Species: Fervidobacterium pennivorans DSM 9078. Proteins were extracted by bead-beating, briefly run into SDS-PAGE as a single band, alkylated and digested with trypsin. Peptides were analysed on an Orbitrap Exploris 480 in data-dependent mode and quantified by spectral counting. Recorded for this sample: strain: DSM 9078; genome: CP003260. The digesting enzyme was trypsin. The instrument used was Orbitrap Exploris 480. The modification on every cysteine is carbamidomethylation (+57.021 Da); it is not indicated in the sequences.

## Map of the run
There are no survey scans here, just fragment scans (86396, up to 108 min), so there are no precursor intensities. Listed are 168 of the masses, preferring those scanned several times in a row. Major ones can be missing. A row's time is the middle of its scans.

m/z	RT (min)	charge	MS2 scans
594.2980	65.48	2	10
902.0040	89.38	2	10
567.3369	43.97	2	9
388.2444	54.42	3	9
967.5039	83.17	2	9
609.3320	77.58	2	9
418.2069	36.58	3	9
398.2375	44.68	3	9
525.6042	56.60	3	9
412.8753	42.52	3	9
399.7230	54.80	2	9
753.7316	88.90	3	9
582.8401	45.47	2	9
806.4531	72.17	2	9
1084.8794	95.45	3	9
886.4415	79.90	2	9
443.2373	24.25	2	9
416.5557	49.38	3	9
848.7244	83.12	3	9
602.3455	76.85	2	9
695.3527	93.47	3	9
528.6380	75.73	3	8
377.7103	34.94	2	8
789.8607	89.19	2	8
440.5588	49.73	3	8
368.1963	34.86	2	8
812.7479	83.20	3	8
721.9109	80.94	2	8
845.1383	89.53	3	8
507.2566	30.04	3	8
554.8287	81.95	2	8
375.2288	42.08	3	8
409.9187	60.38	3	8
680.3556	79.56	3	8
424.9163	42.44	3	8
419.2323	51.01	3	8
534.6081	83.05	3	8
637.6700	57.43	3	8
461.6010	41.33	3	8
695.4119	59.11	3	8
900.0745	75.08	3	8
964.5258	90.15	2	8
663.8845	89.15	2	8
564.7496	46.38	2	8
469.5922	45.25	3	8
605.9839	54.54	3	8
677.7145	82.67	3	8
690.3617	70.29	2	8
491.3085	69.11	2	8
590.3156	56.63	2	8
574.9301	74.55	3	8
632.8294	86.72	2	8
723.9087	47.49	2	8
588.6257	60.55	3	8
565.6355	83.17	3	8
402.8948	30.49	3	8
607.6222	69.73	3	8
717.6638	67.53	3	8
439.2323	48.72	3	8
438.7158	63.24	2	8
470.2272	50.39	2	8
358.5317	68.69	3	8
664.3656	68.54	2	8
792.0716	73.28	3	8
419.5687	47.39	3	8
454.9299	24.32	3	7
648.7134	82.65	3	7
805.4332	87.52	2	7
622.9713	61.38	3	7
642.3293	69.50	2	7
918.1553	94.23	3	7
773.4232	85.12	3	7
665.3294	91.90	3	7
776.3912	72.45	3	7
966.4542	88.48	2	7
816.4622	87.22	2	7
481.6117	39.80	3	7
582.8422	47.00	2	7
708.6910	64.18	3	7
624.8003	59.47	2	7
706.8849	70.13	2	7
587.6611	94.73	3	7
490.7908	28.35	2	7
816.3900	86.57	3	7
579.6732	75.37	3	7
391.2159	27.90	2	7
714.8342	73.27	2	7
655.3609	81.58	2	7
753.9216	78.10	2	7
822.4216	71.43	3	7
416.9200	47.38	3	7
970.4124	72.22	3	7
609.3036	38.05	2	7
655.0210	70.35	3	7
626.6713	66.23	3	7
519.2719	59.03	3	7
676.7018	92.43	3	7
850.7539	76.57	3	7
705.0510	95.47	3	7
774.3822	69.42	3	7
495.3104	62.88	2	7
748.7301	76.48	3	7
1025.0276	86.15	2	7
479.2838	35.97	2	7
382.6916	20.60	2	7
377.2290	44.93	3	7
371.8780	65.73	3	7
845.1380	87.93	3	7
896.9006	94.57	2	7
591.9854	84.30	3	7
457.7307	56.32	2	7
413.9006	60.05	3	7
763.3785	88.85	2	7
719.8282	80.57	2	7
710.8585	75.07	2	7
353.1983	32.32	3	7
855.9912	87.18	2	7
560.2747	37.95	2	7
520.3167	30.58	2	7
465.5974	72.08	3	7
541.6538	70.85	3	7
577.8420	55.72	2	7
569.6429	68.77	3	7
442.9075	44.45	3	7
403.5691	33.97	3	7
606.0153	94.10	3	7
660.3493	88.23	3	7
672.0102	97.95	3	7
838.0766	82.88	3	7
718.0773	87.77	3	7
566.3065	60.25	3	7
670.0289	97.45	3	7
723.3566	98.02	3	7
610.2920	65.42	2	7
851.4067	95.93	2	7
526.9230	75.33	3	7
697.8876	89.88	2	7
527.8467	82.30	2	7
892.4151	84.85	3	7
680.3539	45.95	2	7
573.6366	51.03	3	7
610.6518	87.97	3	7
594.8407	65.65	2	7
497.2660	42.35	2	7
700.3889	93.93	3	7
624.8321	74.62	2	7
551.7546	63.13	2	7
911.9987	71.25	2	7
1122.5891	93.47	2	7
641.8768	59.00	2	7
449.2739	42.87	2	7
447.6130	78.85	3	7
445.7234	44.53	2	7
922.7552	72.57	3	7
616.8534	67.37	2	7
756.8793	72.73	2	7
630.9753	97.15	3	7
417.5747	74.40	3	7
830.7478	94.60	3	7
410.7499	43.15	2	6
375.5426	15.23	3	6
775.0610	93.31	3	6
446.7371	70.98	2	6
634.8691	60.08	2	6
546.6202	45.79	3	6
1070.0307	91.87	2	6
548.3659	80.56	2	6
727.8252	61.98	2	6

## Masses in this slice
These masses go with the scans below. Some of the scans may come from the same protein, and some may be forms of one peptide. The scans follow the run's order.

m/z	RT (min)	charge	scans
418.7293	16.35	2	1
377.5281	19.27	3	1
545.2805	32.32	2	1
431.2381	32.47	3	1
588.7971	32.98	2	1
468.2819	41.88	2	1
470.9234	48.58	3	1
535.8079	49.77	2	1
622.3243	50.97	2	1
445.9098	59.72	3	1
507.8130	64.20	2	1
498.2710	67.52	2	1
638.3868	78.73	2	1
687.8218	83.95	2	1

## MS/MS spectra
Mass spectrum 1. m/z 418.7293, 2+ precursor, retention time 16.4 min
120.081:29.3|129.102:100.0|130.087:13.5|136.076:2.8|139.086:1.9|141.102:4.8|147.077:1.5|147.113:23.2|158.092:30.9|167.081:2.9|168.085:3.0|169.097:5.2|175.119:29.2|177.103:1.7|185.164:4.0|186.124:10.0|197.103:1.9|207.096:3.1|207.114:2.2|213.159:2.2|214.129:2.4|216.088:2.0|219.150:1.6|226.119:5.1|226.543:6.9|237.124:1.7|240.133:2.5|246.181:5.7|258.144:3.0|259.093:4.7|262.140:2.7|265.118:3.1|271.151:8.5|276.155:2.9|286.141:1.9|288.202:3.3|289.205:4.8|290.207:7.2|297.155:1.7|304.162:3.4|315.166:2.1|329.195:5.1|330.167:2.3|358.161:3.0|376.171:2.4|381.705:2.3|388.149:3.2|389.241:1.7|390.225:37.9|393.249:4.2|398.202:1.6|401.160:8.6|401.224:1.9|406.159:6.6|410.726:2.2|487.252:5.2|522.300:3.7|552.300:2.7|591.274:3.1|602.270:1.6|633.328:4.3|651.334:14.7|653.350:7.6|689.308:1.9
Likeliest peptide: GKEEFVK [firm, 99%]
From: Replication restart protein PriA (priA, H9UED1)
Assigned peaks: 120.081 = imm F; 129.102 = y1-H2O; 130.087 = y1-NH3; 147.113 = y1; 169.097 = b2-NH3; 186.124 = b2; 246.181 = y2; 297.155 = b3-H2O; 315.166 = b3; 381.705 = y6-NH3++; 388.149 = int EEF-H2O; 393.249 = y3; 406.159 = int EEF; 591.274 = b5; 633.328 = y5-H2O; 651.334 = y5

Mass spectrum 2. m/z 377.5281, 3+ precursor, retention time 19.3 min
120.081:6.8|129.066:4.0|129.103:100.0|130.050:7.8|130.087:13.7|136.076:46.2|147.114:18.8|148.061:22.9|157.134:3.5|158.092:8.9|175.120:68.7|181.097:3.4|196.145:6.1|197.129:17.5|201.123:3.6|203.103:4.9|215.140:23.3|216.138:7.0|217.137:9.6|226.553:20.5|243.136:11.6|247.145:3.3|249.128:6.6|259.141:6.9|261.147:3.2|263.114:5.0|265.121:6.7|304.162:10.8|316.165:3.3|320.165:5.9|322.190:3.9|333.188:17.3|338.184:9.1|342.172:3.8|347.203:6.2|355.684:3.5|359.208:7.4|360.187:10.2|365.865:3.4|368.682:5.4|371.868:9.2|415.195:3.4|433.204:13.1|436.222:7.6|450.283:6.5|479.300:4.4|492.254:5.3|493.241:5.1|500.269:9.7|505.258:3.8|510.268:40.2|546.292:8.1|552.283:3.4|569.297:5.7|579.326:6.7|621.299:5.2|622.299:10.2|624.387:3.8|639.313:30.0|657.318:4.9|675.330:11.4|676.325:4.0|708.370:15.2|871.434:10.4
Likeliest peptide: MKYEEFRK [firm, 99%]
From: Replication restart protein PriA (priA, H9UED1)
Assigned peaks: 120.081 = imm F; 129.103 = y1-H2O; 130.087 = y1-NH3; 136.076 = imm Y; 147.114 = y1; 203.103 = b3-H2O++; 436.222 = y6++; 450.283 = y3; 500.269 = y7++; 579.326 = y4; 708.370 = y5; 871.434 = y6

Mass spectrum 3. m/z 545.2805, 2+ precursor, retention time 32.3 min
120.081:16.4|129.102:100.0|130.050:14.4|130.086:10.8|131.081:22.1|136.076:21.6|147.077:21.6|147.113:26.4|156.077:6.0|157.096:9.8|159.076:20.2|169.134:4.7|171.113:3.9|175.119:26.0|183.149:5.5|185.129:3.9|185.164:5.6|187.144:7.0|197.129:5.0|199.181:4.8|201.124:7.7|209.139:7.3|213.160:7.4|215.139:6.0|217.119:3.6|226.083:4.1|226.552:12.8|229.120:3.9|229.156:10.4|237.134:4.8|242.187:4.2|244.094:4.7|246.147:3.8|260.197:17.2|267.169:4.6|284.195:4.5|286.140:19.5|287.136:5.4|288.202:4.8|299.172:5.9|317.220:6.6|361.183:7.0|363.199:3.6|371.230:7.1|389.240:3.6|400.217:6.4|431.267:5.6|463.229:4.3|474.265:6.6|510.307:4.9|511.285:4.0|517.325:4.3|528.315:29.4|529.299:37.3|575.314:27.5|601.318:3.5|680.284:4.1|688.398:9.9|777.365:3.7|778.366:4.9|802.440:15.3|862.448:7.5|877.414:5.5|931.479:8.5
Likeliest peptide: SAENITLGER [firm, 99%]
From: Replication restart protein PriA (priA, H9UED1)
Assigned peaks: 131.081 = a2; 159.076 = b2; 175.119 = y1; 287.136 = y2-NH3; 361.183 = y3; 474.265 = y4; 575.314 = y5; 688.398 = y6; 802.440 = y7; 931.479 = y8

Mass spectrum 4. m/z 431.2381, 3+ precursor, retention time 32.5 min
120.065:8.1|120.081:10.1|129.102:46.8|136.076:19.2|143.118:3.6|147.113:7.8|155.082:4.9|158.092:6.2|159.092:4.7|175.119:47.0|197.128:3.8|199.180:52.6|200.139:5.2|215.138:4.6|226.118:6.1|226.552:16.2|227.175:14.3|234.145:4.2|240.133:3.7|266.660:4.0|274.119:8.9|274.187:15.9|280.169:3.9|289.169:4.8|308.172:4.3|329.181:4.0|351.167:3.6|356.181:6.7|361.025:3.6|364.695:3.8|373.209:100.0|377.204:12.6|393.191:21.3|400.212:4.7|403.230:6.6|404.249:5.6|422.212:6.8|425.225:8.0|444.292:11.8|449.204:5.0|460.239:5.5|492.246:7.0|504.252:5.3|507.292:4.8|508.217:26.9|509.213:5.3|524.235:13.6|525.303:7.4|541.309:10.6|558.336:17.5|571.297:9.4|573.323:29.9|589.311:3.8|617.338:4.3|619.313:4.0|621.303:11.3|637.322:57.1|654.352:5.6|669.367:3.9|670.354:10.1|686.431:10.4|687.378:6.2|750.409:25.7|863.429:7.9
Likeliest peptide: AKEYIENGLVR [firm, 99%]
From: Replication restart protein PriA (priA, H9UED1)
Assigned peaks: 136.076 = imm Y; 158.092 = y1-NH3; 175.119 = y1; 200.139 = b2; 274.187 = y2; 329.181 = b3; 444.292 = y4; 492.246 = b4; 541.309 = y5-NH3; 558.336 = y5; 669.367 = y6-H2O; 670.354 = y6-NH3; 687.378 = y6

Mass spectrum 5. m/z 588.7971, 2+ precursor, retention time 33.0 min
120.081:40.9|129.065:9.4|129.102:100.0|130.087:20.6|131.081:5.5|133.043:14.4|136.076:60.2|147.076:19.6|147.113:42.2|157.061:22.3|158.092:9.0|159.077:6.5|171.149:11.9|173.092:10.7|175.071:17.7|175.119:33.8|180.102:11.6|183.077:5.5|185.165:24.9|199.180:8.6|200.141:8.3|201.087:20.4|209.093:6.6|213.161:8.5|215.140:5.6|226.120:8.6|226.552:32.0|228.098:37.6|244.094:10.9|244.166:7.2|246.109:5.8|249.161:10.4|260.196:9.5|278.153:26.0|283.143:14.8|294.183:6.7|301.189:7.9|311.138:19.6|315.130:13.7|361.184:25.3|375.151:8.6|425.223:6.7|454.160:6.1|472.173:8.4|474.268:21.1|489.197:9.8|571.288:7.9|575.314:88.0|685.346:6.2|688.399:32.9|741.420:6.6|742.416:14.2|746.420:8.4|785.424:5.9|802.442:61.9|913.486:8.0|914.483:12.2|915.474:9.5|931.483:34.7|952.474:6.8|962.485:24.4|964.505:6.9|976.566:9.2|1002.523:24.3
Compared with scan 3, the neutral mass is about 87.03 Da heavier. Recurring here: scan 3's y1, y3, y4, y5, y6, y7 and y8. Moved by the same mass: that scan's b2 to 246.109 (b3 here).
Likeliest peptide: SSAENITLGER [firm, 99%]
From: Replication restart protein PriA (priA, H9UED1)
Assigned peaks: 147.076 = a2; 157.061 = b2-H2O; 158.092 = y1-NH3; 175.071 = b2; 175.119 = y1; 228.098 = b3-H2O; 246.109 = b3; 315.130 = int AEN; 361.184 = y3; 375.151 = b4; 474.268 = y4; 489.197 = b5; 575.314 = y5; 688.399 = y6; 802.442 = y7; 931.483 = y8; 1002.523 = y9

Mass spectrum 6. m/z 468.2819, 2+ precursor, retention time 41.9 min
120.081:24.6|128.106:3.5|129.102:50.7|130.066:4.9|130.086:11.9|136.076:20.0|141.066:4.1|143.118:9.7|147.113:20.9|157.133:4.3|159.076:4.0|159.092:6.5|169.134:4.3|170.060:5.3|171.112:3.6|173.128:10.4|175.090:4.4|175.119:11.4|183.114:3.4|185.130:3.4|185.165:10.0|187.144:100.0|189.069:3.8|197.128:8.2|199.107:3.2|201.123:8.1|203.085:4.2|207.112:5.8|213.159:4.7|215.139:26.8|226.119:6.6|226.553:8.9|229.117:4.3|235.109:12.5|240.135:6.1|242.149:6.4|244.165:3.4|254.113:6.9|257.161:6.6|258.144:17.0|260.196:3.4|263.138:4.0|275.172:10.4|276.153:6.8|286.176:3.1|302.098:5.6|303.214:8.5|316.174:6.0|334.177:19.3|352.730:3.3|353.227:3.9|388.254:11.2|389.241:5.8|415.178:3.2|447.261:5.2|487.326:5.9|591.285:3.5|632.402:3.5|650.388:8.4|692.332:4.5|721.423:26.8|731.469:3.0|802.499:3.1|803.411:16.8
Likeliest peptide: TLAYVIQK [firm, 99%]
From: Replication restart protein PriA (priA, H9UED1)
Assigned peaks: 129.102 = y1-H2O; 130.086 = y1-NH3; 136.076 = imm Y; 147.113 = y1; 157.133 = int LA-CO; 185.130 = int LA; 185.165 = int VI-CO; 187.144 = a2; 197.128 = b2-H2O; 207.112 = int AY-CO; 213.159 = int VI; 215.139 = b2; 235.109 = int AY; 242.149 = int IQ; 244.165 = y4++; 257.161 = y2-H2O; 258.144 = y2-NH3; 263.138 = int YV; 275.172 = y2; 286.176 = b3; 334.177 = int AYV; 388.254 = y3; 447.261 = int LAYV; 487.326 = y4; 650.388 = y5; 721.423 = y6

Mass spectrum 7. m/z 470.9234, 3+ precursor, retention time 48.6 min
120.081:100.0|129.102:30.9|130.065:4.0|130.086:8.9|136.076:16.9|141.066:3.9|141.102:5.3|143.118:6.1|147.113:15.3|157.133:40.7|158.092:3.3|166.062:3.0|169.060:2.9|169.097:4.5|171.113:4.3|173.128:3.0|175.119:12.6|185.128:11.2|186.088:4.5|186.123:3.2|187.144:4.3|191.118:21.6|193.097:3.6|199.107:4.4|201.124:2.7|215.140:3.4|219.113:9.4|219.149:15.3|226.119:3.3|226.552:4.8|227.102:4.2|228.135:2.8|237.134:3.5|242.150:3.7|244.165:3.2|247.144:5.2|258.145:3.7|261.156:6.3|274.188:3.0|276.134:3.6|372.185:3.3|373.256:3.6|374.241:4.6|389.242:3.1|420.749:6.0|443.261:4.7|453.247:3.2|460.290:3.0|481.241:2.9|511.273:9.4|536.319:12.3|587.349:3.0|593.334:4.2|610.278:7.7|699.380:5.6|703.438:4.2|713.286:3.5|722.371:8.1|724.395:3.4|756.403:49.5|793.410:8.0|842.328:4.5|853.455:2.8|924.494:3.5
Likeliest peptide: TLHEEITNVLNK [good, 90%]
From: Replication restart protein PriA (priA, H9UED1)
Assigned peaks: 129.102 = y1-H2O; 130.086 = y1-NH3; 147.113 = y1; 187.144 = a2; 215.140 = b2; 261.156 = y2; 374.241 = y3; 453.247 = a4; 481.241 = b4; 587.349 = y5; 610.278 = b5
Looks chimeric with: ALGYYVVR (2+, m/z 470.77): 175.119 = y1; 185.128 = b2; 242.150 = b3; 274.188 = y2; 373.256 = y3; 536.319 = y4; 699.380 = y5; 756.403 = y6

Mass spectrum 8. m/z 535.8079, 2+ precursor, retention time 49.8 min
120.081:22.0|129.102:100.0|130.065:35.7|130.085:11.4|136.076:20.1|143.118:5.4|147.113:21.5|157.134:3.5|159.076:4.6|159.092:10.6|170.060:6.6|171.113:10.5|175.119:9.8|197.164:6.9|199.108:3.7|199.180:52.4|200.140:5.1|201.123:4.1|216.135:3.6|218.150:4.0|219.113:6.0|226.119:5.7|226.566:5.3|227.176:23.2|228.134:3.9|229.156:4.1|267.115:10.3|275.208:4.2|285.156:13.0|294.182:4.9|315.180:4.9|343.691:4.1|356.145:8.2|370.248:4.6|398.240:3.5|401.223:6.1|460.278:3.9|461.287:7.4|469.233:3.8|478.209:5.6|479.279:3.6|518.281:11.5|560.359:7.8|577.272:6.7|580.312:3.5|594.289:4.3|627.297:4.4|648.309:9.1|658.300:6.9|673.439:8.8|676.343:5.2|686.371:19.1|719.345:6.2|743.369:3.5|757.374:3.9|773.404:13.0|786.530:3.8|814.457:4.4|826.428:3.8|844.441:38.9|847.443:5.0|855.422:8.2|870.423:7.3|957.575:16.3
Likeliest peptide: LLASPEELAK [firm, 99%]
From: Replication restart protein PriA (priA, H9UED1)
Assigned peaks: 129.102 = y1-H2O; 130.085 = y1-NH3; 147.113 = y1; 199.180 = a2; 200.140 = y2-H2O; 201.123 = y2-NH3; 218.150 = y2; 227.176 = b2; 343.691 = y6++; 356.145 = int PEE; 460.278 = y4; 469.233 = int PEEL; 686.371 = y6; 773.404 = y7; 826.428 = y8-H2O; 844.441 = y8
Looks chimeric with: IGNLIVWKK (2+, m/z 535.84): 171.113 = b2; 275.208 = y2; 285.156 = b3; 398.240 = b4; 461.287 = y3; 560.359 = y4; 673.439 = y5

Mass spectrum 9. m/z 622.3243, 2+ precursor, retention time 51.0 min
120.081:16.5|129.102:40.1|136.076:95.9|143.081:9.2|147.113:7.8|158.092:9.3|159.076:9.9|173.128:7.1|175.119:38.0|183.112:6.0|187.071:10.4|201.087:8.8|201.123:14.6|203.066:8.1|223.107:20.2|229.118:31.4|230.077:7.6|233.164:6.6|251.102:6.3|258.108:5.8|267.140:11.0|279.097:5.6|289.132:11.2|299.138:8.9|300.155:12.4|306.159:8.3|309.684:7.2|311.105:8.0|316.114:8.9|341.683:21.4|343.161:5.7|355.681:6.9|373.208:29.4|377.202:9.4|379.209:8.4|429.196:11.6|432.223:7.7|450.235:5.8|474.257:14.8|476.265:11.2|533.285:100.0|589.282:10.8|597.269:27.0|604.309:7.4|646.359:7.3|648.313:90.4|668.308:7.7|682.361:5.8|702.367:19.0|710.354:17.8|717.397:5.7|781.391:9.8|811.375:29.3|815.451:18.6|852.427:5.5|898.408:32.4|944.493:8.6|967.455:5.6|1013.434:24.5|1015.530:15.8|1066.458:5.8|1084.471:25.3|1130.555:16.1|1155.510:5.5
Likeliest peptide: IDAEIIDTPEK [firm, 99%]
From: Replication restart protein PriA (priA, H9UED1)
Assigned peaks: 129.102 = y1-H2O; 147.113 = y1; 201.123 = a2; 229.118 = b2; 300.155 = b3; 373.208 = y3; 429.196 = b4; 474.257 = y4; 589.282 = y5; 702.367 = y6; 815.451 = y7; 944.493 = y8; 1015.530 = y9; 1130.555 = y10
Looks chimeric with: TGKYM[Oxidation]IAADSYDGGLMR (3+, m/z 622.29): 159.076 = b2; 175.119 = y1; 306.159 = y2; 450.235 = b4; 476.265 = y4; 533.285 = y5; 597.269 = b5; 648.313 = y6; 710.354 = b6; 781.391 = b7; 811.375 = y7; 852.427 = b8; 898.408 = y8; 967.455 = b9; 1013.434 = y9; 1084.471 = y10; 1155.510 = y11

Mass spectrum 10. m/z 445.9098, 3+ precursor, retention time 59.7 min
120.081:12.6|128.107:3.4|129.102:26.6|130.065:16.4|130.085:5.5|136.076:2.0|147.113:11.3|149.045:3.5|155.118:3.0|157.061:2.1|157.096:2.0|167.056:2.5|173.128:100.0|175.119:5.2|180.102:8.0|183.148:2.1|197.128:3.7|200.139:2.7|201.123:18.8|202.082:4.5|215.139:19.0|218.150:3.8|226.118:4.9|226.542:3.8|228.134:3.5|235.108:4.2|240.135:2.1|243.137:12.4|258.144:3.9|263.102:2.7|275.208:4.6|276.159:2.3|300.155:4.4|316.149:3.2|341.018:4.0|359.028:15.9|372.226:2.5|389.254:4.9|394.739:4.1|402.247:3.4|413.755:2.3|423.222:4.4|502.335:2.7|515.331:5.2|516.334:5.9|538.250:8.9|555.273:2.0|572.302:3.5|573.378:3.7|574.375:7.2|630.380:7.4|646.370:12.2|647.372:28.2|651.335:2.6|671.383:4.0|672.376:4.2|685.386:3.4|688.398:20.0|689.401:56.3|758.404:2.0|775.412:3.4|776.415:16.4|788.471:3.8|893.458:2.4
Likeliest peptide: SNIKELIDFEK [good, 90%]
From: Replication restart protein PriA (priA, H9UED1)
Assigned peaks: 120.081 = imm F; 129.102 = y1-H2O; 130.085 = y1-NH3; 147.113 = y1; 202.082 = b2; 258.144 = y2-H2O; 276.159 = y2; 423.222 = y3; 538.250 = y4; 555.273 = b5-NH3; 572.302 = b5; 651.335 = y5; 685.386 = b6; 893.458 = y7

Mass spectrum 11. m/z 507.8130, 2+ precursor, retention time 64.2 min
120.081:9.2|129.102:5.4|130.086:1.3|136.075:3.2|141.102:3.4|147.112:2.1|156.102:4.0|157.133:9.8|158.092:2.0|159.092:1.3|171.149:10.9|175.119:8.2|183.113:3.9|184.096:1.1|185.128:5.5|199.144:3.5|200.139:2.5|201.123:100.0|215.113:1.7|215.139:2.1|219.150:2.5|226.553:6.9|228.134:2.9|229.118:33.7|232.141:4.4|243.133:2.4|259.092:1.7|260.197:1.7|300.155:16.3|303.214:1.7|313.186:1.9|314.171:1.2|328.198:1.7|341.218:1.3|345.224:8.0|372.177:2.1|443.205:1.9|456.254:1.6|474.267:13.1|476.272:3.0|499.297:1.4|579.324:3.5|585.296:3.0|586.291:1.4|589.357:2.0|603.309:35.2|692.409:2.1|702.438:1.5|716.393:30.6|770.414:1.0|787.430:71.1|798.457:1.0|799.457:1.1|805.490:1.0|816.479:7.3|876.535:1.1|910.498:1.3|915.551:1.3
Likeliest peptide: VVNLISEIK [good, 90%]
From: Replication restart protein PriA (priA, H9UED1)
Assigned peaks: 129.102 = y1-H2O; 130.086 = y1-NH3; 147.112 = y1; 171.149 = a2; 199.144 = b2; 260.197 = y2; 313.186 = b3; 476.272 = y4; 499.297 = precursor-NH3++; 589.357 = y5; 702.438 = y6; 799.457 = y7-NH3; 816.479 = y7; 915.551 = y8

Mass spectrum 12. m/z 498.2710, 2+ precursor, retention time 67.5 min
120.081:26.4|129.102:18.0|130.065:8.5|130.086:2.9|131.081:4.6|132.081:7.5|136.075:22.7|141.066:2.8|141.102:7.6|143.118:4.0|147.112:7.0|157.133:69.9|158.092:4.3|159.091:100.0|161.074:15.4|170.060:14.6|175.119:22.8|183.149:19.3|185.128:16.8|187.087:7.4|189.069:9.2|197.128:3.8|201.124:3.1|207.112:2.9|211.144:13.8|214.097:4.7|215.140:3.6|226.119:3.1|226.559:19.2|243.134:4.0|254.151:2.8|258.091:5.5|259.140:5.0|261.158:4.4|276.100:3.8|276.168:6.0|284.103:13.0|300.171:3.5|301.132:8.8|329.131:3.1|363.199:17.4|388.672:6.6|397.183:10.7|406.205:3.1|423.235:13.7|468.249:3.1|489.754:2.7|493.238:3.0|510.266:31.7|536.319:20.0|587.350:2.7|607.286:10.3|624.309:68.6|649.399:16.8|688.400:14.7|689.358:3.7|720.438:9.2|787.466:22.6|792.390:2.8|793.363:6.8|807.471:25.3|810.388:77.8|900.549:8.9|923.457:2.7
Likeliest peptide: GMSALIFTR [firm, 99%]
From: Replication restart protein PriA (priA, H9UED1)
Assigned peaks: 120.081 = imm F; 158.092 = y1-NH3; 161.074 = a2; 175.119 = y1; 189.069 = b2; 258.091 = b3-H2O; 259.140 = y2-NH3; 276.100 = b3; 276.168 = y2; 329.131 = b4-H2O; 406.205 = y3-NH3; 423.235 = y3; 489.754 = precursor-NH3++; 536.319 = y4; 649.399 = y5; 720.438 = y6; 807.471 = y7
Looks chimeric with: ALWNFSTR (2+, m/z 497.76): 185.128 = b2; 363.199 = y3; 510.266 = y4; 624.309 = y5; 810.388 = y6

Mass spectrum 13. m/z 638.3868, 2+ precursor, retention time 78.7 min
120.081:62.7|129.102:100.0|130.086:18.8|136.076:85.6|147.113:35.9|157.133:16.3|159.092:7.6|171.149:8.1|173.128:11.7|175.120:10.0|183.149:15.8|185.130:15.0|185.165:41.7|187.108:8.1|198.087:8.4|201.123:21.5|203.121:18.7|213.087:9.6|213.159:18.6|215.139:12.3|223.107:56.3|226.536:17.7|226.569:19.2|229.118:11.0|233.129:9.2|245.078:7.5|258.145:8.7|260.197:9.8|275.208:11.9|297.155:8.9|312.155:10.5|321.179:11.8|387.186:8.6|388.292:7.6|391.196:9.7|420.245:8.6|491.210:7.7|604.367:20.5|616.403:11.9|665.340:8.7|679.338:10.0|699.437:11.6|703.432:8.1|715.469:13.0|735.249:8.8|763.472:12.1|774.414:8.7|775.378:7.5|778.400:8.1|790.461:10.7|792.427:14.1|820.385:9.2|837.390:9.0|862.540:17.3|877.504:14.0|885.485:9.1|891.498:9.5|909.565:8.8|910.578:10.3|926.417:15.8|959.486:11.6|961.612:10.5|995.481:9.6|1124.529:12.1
Likeliest peptide: QSVVVNYLLLK [firm, 99%]
From: Replication restart protein PriA (priA, H9UED1)
Assigned peaks: 129.102 = y1-H2O; 130.086 = y1-NH3; 136.076 = imm Y; 147.113 = y1; 198.087 = b2-H2O; 260.197 = y2; 297.155 = b3-H2O; 763.472 = y6; 862.540 = y7; 885.485 = b8-H2O; 961.612 = y8
Looks chimeric with: FDKFSVSDLSSVALVSSK (3+, m/z 639.34): 321.179 = y3; 391.196 = b3; 420.245 = y4; 604.367 = y6; 703.432 = y7; 877.504 = y9

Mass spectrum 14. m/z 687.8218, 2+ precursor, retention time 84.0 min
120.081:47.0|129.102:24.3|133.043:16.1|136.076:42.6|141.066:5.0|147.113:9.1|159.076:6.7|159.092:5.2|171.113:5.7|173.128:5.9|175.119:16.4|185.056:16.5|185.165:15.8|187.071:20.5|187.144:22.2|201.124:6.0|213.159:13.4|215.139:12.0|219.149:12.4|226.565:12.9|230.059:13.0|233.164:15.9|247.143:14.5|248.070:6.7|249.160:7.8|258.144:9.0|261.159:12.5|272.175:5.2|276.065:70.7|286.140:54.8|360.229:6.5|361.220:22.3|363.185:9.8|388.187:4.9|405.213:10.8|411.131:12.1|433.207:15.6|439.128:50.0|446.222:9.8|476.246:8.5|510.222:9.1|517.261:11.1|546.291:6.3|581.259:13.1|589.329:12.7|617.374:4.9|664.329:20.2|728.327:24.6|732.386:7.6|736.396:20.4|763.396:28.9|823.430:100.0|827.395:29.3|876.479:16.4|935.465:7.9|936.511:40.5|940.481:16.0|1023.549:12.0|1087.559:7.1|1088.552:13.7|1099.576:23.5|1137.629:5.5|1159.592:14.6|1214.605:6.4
Likeliest peptide: CDYISFIDSVR [firm, 99%]
From: Replication restart protein PriA (priA, H9UED1)
Assigned peaks: 120.081 = imm F; 133.043 = a1; 136.076 = imm Y; 173.128 = int IS-CO; 175.119 = y1; 201.124 = int IS; 233.164 = int FI-CO; 248.070 = a2; 261.159 = int FI; 276.065 = b2; 361.220 = y3; 411.131 = a3; 439.128 = b3; 476.246 = y4; 589.329 = y5; 736.396 = y6; 823.430 = y7; 936.511 = y8; 1099.576 = y9; 1214.605 = y10

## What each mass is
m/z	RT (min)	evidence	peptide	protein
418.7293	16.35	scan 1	GKEEFVK	priA
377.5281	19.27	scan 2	MKYEEFRK	priA
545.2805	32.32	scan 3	SAENITLGER	priA
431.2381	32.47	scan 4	AKEYIENGLVR	priA
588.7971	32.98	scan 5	SSAENITLGER	priA
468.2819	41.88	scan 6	TLAYVIQK	priA
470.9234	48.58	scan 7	TLHEEITNVLNK	priA
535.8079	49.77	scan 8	LLASPEELAK	priA
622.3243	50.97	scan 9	IDAEIIDTPEK	priA
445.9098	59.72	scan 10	SNIKELIDFEK	priA
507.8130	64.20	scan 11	VVNLISEIK	priA
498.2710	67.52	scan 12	GMSALIFTR	priA
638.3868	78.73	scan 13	QSVVVNYLLLK	priA
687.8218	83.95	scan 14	CDYISFIDSVR	priA

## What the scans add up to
- Scans 1, 2, 3, 4, 5, 6, 7, 8, 9, 10, 11, 12, 13 and 14: 14 peptides of Replication restart protein PriA (priA, H9UED1). These scans cover residues 19-29, 39-46, 56-66, 81-91, 138-145, 149-159, 173-189, 196-206, 464-484, 567-577 and 755-763 of its 779 residues.